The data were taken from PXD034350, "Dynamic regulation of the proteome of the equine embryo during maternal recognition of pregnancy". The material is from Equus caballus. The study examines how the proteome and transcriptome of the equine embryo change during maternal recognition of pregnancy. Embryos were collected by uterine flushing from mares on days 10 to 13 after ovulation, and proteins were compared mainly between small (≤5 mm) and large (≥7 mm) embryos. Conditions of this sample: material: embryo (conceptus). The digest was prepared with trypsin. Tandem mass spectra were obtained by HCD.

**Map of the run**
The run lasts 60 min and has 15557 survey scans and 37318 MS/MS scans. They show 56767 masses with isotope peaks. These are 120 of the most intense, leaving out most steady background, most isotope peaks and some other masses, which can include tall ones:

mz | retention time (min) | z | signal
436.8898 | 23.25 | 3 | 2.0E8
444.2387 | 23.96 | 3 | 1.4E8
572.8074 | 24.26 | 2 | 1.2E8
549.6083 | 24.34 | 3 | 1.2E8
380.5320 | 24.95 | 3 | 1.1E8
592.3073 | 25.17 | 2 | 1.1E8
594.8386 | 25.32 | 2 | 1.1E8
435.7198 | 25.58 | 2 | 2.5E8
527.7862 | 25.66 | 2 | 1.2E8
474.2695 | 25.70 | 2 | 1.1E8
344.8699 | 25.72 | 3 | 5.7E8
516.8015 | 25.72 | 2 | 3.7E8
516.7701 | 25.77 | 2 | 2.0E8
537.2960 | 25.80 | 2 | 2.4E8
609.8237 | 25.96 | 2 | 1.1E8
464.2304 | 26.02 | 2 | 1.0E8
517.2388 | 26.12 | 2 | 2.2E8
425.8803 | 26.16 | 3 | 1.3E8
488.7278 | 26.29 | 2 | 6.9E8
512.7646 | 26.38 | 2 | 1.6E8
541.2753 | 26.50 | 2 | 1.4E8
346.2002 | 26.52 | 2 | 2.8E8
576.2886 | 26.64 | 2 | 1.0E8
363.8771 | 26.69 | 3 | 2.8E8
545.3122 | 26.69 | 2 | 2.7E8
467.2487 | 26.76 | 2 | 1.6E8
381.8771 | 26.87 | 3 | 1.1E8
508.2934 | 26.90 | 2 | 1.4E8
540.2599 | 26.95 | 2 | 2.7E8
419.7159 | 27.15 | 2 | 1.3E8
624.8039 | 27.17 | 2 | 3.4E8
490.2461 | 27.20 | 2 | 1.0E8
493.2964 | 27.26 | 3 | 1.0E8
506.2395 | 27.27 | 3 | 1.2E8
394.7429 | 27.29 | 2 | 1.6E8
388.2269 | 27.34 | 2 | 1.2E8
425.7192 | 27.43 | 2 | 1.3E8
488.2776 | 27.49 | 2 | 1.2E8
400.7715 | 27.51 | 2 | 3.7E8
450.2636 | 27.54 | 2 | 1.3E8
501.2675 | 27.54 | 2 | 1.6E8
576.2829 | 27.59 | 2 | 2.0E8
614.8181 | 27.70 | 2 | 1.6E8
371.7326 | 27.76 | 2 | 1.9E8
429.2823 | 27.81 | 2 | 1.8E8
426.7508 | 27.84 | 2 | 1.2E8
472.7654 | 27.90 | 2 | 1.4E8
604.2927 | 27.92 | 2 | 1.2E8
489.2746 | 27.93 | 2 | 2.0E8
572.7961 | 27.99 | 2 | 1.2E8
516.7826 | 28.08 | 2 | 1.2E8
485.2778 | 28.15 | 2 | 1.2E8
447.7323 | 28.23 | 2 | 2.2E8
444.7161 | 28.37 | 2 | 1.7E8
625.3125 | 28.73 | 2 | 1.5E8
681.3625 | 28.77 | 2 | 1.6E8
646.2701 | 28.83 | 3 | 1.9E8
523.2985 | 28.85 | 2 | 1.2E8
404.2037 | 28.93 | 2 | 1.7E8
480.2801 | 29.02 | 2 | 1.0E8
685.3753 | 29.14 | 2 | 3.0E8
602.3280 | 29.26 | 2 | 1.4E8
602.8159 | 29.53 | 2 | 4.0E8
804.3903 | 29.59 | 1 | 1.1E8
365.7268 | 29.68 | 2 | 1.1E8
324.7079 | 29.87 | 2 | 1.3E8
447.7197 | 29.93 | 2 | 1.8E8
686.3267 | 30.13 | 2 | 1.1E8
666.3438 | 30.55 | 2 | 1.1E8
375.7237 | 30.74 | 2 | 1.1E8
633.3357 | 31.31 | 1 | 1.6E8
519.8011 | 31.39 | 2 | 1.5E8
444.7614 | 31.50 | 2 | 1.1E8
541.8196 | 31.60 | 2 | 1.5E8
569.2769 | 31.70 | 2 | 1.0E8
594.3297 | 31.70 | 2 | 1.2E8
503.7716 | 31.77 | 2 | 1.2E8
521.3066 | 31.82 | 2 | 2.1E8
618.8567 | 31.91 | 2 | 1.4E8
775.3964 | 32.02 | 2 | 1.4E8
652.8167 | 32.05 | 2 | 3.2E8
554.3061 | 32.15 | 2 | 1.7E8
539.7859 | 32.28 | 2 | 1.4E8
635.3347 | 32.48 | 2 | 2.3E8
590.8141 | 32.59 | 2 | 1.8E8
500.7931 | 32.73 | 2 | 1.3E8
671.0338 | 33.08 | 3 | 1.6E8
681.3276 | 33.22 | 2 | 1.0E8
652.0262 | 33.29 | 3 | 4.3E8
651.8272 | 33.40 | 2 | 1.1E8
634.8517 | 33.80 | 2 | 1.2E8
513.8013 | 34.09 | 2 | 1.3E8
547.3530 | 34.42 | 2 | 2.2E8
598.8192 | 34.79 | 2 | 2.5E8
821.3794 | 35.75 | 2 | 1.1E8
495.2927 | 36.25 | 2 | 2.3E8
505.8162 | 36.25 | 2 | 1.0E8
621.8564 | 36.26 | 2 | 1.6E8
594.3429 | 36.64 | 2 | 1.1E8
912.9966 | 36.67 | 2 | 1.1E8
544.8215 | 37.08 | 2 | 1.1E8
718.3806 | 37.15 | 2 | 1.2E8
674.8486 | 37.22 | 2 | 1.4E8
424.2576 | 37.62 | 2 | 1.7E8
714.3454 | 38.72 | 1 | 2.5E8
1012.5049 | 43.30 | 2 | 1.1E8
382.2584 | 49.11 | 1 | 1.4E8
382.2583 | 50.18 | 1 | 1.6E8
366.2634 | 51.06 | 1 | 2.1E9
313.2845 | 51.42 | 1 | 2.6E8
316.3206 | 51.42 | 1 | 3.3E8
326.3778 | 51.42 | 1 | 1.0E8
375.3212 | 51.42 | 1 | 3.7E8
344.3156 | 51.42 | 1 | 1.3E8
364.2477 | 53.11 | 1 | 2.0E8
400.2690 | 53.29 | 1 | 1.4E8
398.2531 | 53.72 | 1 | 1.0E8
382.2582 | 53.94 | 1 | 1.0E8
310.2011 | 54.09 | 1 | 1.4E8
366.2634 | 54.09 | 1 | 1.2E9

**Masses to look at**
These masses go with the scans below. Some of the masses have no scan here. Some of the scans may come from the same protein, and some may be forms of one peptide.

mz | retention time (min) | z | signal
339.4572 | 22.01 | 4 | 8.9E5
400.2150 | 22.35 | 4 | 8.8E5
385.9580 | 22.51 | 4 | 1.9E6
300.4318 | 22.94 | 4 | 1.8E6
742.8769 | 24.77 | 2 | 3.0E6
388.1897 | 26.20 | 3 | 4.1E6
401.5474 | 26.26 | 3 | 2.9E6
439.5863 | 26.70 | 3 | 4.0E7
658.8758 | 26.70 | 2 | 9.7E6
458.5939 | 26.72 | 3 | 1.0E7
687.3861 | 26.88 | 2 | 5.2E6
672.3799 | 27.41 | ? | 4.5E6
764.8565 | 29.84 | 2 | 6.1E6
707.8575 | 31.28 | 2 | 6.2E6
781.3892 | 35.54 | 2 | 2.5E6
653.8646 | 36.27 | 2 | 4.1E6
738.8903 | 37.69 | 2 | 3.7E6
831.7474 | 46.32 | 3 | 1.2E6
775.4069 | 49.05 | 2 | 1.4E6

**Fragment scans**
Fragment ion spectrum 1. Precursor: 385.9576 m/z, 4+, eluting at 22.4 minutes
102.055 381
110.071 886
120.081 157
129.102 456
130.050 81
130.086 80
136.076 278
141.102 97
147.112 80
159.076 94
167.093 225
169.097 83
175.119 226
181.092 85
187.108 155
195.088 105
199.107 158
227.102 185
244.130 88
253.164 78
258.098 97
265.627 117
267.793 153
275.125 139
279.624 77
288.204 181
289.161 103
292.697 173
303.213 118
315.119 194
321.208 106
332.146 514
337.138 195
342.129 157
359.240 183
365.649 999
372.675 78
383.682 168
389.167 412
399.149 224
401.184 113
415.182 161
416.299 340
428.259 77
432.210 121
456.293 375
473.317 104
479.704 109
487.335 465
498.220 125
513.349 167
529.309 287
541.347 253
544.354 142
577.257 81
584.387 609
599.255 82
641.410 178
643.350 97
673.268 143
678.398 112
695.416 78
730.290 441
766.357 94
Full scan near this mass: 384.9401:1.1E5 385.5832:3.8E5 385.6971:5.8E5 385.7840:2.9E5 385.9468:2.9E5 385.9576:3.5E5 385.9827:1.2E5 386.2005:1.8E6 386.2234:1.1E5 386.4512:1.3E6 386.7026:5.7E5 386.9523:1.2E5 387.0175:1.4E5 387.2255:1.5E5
Candidates:
  RLSALHPPENHGGR | favoured
Source protein: Signal recognition particle receptor subunit alpha (SRPRA, F7D2J2), if the peptide is right
Explained peaks:
- Imm-E, 102.055
- Imm-H, 110.071
- y1, 175.119
- b2-NH3, 253.164
- y3, 289.161
- y7++, 383.682
- b4, 428.259
- y8++, 432.210
- a5, 513.349
- b5, 541.347
- b6, 678.398
- y7, 766.357

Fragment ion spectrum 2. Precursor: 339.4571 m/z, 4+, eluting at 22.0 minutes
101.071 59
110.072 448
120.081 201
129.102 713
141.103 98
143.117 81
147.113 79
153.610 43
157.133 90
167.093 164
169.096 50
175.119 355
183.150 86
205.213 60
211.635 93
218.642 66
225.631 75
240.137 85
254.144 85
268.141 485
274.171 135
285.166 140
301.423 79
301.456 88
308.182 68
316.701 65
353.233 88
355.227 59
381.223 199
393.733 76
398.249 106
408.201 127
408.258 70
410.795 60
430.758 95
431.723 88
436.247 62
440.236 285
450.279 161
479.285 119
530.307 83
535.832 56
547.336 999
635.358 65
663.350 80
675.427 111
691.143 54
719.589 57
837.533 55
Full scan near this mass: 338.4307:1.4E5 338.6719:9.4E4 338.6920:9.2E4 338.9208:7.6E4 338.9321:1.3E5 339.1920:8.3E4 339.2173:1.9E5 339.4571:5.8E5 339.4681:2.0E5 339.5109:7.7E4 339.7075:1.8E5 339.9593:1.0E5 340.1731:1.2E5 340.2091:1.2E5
Candidates:
  QRLPGQKPFKR | secure
Source protein: Pyridoxal-dependent decarboxylase domain-containing protein 1 (PDXDC1, A0A3Q2LMA8)
Explained peaks:
- a1, 101.071
- Imm-F, 120.081
- y1, 175.119
- b2-NH3, 268.141
- y4++, 274.171
- b2, 285.166
- b3-NH3, 381.223
- y6-NH3++, 393.733
- b3, 398.249
- y7++, 430.758
- y3, 450.279
- y8++, 479.285
- y4-NH3, 530.307
- y9++, 535.832
- y4, 547.336
- b6-NH3, 663.350
- y5, 675.427

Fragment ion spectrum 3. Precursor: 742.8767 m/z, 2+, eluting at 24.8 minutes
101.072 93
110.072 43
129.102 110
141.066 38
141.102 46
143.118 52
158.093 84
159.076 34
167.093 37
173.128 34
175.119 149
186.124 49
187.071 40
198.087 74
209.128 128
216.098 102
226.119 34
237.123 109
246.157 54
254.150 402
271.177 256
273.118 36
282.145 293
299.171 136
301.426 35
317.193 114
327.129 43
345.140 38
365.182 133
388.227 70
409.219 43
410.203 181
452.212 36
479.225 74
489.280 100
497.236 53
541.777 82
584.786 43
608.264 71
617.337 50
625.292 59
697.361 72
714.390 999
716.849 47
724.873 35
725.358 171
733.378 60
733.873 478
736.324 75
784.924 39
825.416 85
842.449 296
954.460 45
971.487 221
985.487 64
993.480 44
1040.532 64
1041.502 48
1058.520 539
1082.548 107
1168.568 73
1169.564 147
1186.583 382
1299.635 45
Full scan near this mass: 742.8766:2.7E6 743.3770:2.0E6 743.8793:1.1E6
Candidates: not identified

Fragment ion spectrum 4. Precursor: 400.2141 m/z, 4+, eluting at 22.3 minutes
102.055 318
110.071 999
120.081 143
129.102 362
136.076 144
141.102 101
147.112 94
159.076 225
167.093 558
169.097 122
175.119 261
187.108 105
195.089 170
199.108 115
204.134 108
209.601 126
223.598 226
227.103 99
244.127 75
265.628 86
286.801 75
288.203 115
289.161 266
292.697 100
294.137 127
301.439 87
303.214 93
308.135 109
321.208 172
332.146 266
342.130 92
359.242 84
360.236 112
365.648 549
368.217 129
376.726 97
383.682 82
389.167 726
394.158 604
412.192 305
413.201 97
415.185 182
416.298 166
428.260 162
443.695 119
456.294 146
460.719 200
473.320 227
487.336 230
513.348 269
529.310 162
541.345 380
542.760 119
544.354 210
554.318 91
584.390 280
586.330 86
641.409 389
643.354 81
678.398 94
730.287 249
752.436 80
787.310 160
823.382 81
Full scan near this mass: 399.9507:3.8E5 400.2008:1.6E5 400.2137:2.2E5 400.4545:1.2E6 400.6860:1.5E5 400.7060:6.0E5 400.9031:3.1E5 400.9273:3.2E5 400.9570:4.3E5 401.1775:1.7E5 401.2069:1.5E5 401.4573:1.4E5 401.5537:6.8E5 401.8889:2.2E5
Candidates:
  RLSALHPPENH(+57.02)GGR | outside chance
  RLSALHPPE(+57.02)NHGGR | outside chance
The doubt is over which residue is modified.
Source protein: Signal recognition particle receptor subunit alpha (SRPRA, F7D2J2), if the peptide is right
Explained peaks, taking the likeliest candidate:
- Imm-E, 102.055
- Imm-H, 110.071
- y1, 175.119
- y3, 289.161
- y7++, 412.192
- b4, 428.260
- y8++, 460.719
- a5, 513.348
- b5, 541.345
- b6, 678.398
- y7, 823.382

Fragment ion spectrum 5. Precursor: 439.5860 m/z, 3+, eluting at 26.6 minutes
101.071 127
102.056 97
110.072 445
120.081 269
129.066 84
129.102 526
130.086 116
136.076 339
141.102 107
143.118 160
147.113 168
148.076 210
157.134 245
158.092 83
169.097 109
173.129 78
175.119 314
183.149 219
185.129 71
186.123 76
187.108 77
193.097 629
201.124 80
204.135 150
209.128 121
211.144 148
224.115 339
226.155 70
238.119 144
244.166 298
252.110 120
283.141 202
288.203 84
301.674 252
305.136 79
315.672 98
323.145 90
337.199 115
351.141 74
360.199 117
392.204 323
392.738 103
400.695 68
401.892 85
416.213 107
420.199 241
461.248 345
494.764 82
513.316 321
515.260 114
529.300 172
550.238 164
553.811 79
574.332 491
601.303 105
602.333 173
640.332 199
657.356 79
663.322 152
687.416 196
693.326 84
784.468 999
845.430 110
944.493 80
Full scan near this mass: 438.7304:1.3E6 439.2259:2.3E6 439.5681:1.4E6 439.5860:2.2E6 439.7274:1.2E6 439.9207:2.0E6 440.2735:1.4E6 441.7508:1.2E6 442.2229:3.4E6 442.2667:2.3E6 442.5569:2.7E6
Candidates:
  LPANHPLLTGQR | secure
Source protein: V-type proton ATPase catalytic subunit A (ATP6V1A, F6YBT5)
Explained peaks:
- Imm-Q, 101.071
- Imm-H, 110.072
- y1-NH3, 158.092
- y1, 175.119
- a2, 183.149
- b2, 211.144
- int PAN, 283.141
- b6++, 315.672
- int ANH, 323.145
- y3, 360.199
- y7++, 392.738
- y11+++, 401.892
- int PANH, 420.199
- y4, 461.248
- y10++, 553.811
- y5, 574.332
- y11++, 602.333
- y6, 687.416
- y7, 784.468

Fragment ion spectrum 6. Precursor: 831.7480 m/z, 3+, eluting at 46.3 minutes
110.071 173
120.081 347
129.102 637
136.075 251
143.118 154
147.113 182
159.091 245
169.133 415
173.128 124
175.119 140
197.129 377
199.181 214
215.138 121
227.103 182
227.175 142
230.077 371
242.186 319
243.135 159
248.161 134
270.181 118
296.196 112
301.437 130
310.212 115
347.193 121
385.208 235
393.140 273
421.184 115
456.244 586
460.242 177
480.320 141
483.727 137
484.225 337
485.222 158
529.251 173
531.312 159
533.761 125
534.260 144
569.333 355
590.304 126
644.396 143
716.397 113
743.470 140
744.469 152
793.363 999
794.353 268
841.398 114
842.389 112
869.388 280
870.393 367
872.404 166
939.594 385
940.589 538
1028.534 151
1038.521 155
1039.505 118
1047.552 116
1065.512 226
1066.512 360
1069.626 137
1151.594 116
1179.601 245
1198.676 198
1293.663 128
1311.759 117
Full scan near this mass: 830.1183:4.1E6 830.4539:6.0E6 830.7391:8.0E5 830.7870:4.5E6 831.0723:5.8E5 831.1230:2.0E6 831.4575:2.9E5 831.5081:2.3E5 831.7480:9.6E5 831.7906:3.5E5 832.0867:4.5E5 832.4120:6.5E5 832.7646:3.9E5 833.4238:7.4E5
Candidates:
  (+57.02)-VLDALFPC(+57.02)VQGGTTAIPGAFGC(+57.02)GK | uncertain
Source protein: V-type proton ATPase catalytic subunit A (ATP6V1A, F6YBT5), if the peptide is right
Explained peaks:
- Imm-F, 120.081
- a1, 129.102
- y1, 147.113
- a2, 242.186
- b2, 270.181
- b3, 385.208
- y4, 421.184
- b4, 456.244
- b5, 569.333
- y12++, 590.304
- b6, 716.397
- y8, 793.363
- y12, 1179.601

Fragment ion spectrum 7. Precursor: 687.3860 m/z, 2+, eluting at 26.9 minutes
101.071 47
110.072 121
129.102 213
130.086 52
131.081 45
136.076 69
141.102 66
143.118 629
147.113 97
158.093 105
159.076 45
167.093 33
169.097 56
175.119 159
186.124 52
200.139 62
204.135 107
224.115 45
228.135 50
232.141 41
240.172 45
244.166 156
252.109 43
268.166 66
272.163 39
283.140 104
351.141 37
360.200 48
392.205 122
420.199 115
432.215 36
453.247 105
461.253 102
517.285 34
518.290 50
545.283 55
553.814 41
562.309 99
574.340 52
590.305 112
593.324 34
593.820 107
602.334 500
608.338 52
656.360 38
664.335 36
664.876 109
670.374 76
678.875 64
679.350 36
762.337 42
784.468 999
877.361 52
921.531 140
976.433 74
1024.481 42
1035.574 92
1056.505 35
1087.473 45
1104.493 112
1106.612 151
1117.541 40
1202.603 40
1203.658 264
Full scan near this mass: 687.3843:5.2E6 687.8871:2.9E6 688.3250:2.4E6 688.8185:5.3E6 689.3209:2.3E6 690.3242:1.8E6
Relative to scan 5, the neutral mass is about 57.02 Da heavier. Recurring here: that scan's y1, y3, y4, y5, y7, y10++ and y11++. Shifted by that mass: scan 5's b2 to 268.166.
Candidates:
  (+57.02)-LPANHPLLTGQR | probable
Source protein: V-type proton ATPase catalytic subunit A (ATP6V1A, F6YBT5)
Explained peaks:
- Imm-Q, 101.071
- Imm-H, 110.072
- int TG-CO, 131.081
- int PA-CO, 141.102
- a1, 143.118
- y1-NH3, 158.093
- int TG, 159.076
- int PA, 169.097
- y1, 175.119
- int NH-CO, 224.115
- a2, 240.172
- int NH, 252.109
- b2, 268.166
- int LTG, 272.163
- int PAN, 283.140
- y3, 360.200
- int PANH, 420.199
- b4, 453.247
- y4, 461.253
- y9++, 518.290
- y10++, 553.814
- a5, 562.309
- y5, 574.340
- b5, 590.305
- y11-H2O++, 593.324
- y11-NH3++, 593.820
- y11++, 602.334
- prec-NH3++, 678.875
- y7, 784.468
- y8, 921.531
- y9, 1035.574
- y10, 1106.612
- y11, 1203.658

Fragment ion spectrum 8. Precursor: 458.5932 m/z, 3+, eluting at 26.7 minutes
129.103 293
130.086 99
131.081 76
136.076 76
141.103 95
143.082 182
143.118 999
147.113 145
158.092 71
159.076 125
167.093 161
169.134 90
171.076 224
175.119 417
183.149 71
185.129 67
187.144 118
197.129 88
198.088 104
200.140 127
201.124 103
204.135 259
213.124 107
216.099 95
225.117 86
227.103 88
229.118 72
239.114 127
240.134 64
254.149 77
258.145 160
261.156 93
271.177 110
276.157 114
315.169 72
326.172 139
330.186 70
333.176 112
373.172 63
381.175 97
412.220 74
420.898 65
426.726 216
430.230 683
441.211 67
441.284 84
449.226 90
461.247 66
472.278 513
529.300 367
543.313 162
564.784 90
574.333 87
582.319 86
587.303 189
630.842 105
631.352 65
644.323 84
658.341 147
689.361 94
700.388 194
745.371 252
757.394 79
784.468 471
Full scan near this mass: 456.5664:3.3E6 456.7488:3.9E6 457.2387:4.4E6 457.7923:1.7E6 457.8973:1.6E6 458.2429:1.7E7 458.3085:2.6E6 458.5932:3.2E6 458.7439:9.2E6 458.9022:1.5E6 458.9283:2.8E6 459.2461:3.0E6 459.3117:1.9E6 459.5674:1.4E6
Candidates:
  LPANH(+57.02)PLLTGQR | outside chance
  (+57.02)-LPANHPLLTGQR | outside chance
The doubt is over which residue is modified.
Source protein: V-type proton ATPase catalytic subunit A (ATP6V1A, F6YBT5), if the peptide is right
Explained peaks, taking the likeliest candidate:
- y1-NH3, 158.092
- y1, 175.119
- a2, 183.149
- y11+++, 420.898
- y4, 461.247
- y5, 574.333
- y10++, 582.319
- y11++, 630.842
- y7, 784.468

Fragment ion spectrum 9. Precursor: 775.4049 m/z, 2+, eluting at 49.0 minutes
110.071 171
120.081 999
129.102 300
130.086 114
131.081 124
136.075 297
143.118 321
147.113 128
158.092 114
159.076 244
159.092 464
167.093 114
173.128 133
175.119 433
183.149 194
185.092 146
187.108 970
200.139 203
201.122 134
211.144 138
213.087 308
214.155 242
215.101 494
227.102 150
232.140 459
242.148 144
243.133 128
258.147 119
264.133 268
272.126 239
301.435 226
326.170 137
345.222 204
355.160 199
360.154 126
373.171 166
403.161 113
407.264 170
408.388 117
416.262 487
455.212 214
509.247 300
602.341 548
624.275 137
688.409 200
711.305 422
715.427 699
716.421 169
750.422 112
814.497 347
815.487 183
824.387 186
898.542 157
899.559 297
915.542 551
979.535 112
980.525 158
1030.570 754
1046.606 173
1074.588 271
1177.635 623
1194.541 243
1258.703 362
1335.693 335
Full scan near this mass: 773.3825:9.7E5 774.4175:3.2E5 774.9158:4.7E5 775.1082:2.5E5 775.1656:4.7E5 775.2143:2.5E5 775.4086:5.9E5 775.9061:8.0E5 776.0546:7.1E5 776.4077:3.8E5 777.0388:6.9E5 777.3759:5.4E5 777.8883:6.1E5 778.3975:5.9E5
Candidates:
  DVGTFDTVLWAIGR | secure
Source protein: thioredoxin-disulfide reductase (NADPH) (TXNRD2, A0A3Q2LIE5)
Explained peaks:
- Imm-F, 120.081
- int GT-CO, 131.081
- y1-NH3, 158.092
- int GT, 159.076
- Imm-W, 159.092
- int TV-CO, 173.128
- y1, 175.119
- a2, 187.108
- int TV, 201.122
- b2, 215.101
- y2, 232.140
- int AIG, 242.148
- int VGT, 258.147
- b3, 272.126
- y3, 345.222
- b4-H2O, 355.160
- b4, 373.171
- y4, 416.262
- y5, 602.341
- y6, 715.427
- y7, 814.497
- y8, 915.542
- y9, 1030.570
- y10, 1177.635
- y12, 1335.693

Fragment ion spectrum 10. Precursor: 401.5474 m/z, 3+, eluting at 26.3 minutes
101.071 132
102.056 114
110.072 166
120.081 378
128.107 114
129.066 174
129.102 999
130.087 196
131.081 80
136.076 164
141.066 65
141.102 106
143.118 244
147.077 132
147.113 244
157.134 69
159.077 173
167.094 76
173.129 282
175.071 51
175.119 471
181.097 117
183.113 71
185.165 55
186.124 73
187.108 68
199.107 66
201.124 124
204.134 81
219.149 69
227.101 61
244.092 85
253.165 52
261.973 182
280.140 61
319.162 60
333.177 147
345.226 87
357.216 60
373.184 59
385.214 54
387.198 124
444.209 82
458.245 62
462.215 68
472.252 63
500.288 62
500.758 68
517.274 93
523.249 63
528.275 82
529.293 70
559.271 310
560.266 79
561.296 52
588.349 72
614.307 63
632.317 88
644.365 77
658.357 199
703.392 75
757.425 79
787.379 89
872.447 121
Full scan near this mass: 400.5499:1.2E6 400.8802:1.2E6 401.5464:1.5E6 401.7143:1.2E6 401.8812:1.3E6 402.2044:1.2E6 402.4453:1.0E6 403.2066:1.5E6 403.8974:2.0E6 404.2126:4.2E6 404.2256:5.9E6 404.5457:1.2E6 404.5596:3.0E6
Candidates:
  SSLKLDPEGEK | probable
Source protein: Pyridoxal-dependent decarboxylase domain-containing protein 1 (PDXDC1, A0A3Q2LMA8)
Explained peaks:
- Imm-E, 102.056
- y1-H2O, 129.102
- y1-NH3, 130.087
- a2, 147.077
- y1, 147.113
- y3++, 167.094
- b2, 175.071
- y5++, 280.140
- y3, 333.177
- y4-H2O, 444.209
- y8++, 458.245
- y4, 462.215
- y5, 559.271
- b6, 644.365
- y7, 787.379

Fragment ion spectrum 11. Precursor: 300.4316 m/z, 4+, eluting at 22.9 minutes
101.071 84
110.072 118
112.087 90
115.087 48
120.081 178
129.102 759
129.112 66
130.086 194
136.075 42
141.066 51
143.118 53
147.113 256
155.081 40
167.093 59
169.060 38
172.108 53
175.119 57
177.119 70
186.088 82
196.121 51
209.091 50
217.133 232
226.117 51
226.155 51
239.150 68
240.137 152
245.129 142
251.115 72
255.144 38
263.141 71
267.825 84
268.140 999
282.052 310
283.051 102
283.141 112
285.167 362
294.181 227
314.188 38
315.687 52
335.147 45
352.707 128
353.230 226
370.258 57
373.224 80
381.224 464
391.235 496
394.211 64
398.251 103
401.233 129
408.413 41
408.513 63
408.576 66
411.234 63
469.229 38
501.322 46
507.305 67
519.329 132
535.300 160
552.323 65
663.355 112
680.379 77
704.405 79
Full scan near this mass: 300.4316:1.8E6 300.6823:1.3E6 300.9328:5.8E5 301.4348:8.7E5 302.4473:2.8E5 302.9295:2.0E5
Relative to scan 2, the neutral mass is about 156.10 Da lighter. Shared peaks include that scan's b2 and b3. Shifted by that mass, divided by the ion's charge: scan 2's y3 to 294.181 (y2 here), y4 to 391.235 (y3 here), y4++ to 196.121 (y3++ here), y5 to 519.329 (y4 here), y7++ to 352.707 (y6++ here).
Candidates:
  QRLPGQKPFK | secure
Source protein: Pyridoxal-dependent decarboxylase domain-containing protein 1 (PDXDC1, A0A3Q2LMA8)
Explained peaks:
- a1, 101.071
- Imm-R-NH3, 112.087
- Imm-F, 120.081
- y1-H2O, 129.102
- Imm-R, 129.112
- y1-NH3, 130.086
- y1, 147.113
- int PG, 155.081
- int GQ, 186.088
- y3++, 196.121
- int PF-CO, 217.133
- int KP, 226.155
- b4-H2O++, 239.150
- int PF, 245.129
- y7+++, 267.825
- b2-NH3, 268.140
- int PGQ, 283.141
- b2, 285.167
- y2, 294.181
- y5-NH3++, 315.687
- y6++, 352.707
- a3, 370.258
- y3-H2O, 373.224
- b3-NH3, 381.224
- y3, 391.235
- b3, 398.251
- y7++, 401.233
- int PGQK, 411.234
- y4, 519.329
- b5-NH3, 535.300
- b5, 552.323
- b6-NH3, 663.355
- b6, 680.379
- y6, 704.405

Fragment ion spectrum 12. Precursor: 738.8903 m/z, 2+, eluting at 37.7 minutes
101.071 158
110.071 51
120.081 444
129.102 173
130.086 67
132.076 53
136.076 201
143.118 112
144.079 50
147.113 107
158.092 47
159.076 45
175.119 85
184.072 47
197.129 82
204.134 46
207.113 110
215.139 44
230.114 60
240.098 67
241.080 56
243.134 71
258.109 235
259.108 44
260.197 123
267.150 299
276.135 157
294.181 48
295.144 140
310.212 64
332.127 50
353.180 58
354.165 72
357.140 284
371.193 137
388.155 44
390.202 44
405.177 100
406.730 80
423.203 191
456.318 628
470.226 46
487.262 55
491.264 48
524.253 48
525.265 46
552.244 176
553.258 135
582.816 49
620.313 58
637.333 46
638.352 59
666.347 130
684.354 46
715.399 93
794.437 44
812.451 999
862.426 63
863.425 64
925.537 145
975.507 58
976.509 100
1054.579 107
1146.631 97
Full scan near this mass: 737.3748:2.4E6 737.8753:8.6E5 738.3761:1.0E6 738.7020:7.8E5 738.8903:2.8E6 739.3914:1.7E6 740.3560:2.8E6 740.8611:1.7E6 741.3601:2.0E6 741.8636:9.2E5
Candidates:
  FFQELPGSDPVLK | secure
Source protein: Pyridoxal-dependent decarboxylase domain-containing protein 1 (PDXDC1, A0A3Q2LMA8)
Explained peaks:
- Imm-Q, 101.071
- Imm-F, 120.081
- y1-H2O, 129.102
- y1-NH3, 130.086
- y1, 147.113
- int PV, 197.129
- int EL-CO, 215.139
- int QE-CO, 230.114
- int QE-H2O, 240.098
- int EL, 243.134
- int QE, 258.109
- y2, 260.197
- a2, 267.150
- int FQ, 276.135
- b2, 295.144
- int PVL, 310.212
- int QEL-H2O, 353.180
- int PGSD, 357.140
- int QEL, 371.193
- int FQE, 405.177
- y8++, 406.730
- b3, 423.203
- y4, 456.318
- a4, 524.253
- b4, 552.244
- int PGSDPV, 553.258
- y11-H2O++, 582.816
- y7, 715.399
- y8-H2O, 794.437
- y8, 812.451
- y9, 925.537
- y10, 1054.579

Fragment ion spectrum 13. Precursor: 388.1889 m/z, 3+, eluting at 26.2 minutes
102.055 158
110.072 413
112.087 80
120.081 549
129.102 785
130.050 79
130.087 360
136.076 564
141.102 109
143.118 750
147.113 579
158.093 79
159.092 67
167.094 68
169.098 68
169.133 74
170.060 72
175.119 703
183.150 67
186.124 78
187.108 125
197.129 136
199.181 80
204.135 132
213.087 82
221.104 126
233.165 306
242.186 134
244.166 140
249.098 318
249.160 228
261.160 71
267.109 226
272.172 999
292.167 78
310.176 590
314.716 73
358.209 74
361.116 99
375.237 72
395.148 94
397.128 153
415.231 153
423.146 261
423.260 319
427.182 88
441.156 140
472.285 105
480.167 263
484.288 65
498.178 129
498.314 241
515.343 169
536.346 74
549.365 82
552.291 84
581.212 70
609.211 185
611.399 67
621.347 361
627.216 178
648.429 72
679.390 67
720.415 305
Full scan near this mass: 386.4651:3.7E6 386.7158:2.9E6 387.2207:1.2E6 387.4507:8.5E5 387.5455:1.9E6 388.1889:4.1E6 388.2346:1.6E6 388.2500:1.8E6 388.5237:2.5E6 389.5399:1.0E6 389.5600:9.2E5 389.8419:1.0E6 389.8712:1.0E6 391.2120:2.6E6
Candidates: unidentified

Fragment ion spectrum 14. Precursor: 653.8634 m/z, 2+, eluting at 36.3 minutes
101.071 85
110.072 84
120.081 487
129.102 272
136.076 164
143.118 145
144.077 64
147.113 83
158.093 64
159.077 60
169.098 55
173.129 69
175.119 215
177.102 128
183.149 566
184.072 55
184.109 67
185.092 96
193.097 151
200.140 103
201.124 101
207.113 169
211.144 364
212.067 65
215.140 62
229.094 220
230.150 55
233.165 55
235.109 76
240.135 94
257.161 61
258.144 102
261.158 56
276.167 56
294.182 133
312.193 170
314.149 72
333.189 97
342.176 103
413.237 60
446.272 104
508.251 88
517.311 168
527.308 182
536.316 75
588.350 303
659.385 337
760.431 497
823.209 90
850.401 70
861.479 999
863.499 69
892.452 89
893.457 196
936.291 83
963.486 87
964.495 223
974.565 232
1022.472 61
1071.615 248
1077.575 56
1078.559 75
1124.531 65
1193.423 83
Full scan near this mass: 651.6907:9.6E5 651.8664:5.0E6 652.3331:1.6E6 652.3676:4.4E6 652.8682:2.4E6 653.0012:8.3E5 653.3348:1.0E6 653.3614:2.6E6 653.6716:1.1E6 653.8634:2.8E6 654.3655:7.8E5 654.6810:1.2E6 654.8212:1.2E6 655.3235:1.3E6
Candidates:
  FSPLTTAAALGTR with an M+1 precursor | secure
Source protein: Pyridoxal-dependent decarboxylase domain-containing protein 1 (PDXDC1, A0A3Q2LMA8)
Explained peaks:
- Imm-F, 120.081
- y1-NH3, 158.093
- int GT, 159.077
- y1, 175.119
- int PL-CO, 183.149
- int SP, 185.092
- a2, 207.113
- int PL, 211.144
- int LT, 215.140
- b2, 235.109
- y2, 276.167
- int PLT-H2O, 294.182
- int PLT, 312.193
- b3-H2O, 314.149
- y3, 333.189
- y4, 446.272
- y5, 517.311
- y11-H2O++, 527.308
- y11++, 536.316
- y6, 588.350
- y7, 659.385
- y8, 760.431
- y9, 861.479
- y10, 974.565
- y11, 1071.615

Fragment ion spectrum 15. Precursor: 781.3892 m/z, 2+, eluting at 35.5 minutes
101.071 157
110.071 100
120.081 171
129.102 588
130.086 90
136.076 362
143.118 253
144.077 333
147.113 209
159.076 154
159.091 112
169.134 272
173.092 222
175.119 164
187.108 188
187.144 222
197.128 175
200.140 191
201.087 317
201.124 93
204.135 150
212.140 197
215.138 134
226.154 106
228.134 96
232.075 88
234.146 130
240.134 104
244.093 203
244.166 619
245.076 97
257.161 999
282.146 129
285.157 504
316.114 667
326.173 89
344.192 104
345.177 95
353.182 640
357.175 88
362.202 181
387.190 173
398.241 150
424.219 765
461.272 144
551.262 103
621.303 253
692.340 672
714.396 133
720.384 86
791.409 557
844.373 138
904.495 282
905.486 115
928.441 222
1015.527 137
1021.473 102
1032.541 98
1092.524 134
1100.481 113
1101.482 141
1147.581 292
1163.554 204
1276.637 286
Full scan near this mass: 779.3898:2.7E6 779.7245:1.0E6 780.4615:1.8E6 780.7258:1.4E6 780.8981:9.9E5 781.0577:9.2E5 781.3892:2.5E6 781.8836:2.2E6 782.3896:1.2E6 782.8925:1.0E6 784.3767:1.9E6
Candidates:
  AEDVDQLVAC(+57.02)VQSK | probable
Source protein: Pyridoxal-dependent decarboxylase domain-containing protein 1 (PDXDC1, A0A3Q2LMA8)
Explained peaks:
- Imm-Q, 101.071
- y1-H2O, 129.102
- y1-NH3, 130.086
- y1, 147.113
- a2, 173.092
- b2, 201.087
- y2, 234.146
- b3, 316.114
- y3-H2O, 344.192
- y3-NH3, 345.177
- int DQL, 357.175
- y3, 362.202
- y4, 461.272
- y5, 621.303
- y6, 692.340
- y7, 791.409
- y8, 904.495
- y9-NH3, 1015.527
- b10, 1101.482
- y10, 1147.581

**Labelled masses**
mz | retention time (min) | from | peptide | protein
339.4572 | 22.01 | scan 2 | QRLPGQKPFKR | PDXDC1
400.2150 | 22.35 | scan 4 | RLSALHPPENH(+57.02)GGR (only a guess) | SRPRA, if the peptide is right
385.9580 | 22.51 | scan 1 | RLSALHPPENHGGR (uncertain) | SRPRA, if the peptide is right
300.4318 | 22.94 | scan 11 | QRLPGQKPFK | PDXDC1
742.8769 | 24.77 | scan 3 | unknown | -
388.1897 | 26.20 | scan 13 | unknown | -
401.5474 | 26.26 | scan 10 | SSLKLDPEGEK | PDXDC1
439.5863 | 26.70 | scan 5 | LPANHPLLTGQR | ATP6V1A
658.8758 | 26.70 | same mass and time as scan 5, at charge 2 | LPANHPLLTGQR | ATP6V1A
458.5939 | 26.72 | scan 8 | LPANH(+57.02)PLLTGQR (only a guess) | ATP6V1A, if the peptide is right
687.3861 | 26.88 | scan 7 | (+57.02)-LPANHPLLTGQR | ATP6V1A
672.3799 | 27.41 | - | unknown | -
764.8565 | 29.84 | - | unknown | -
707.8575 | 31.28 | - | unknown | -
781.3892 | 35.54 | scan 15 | AEDVDQLVAC(+57.02)VQSK | PDXDC1
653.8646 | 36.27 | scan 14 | FSPLTTAAALGTR with an M+1 precursor | PDXDC1
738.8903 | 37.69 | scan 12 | FFQELPGSDPVLK | PDXDC1
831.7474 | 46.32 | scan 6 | (+57.02)-VLDALFPC(+57.02)VQGGTTAIPGAFGC(+57.02)GK (only a guess) | ATP6V1A, if the peptide is right
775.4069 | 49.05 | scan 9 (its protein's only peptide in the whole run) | DVGTFDTVLWAIGR | TXNRD2 (rests on one peptide)

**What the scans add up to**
- Scans 2, 10, 11, 12, 14 and 15: 6 peptides of Pyridoxal-dependent decarboxylase domain-containing protein 1 (PDXDC1, A0A3Q2LMA8). These scans cover residues 394-406, 459-485, 533-543 and 699-709 of its 786 residues.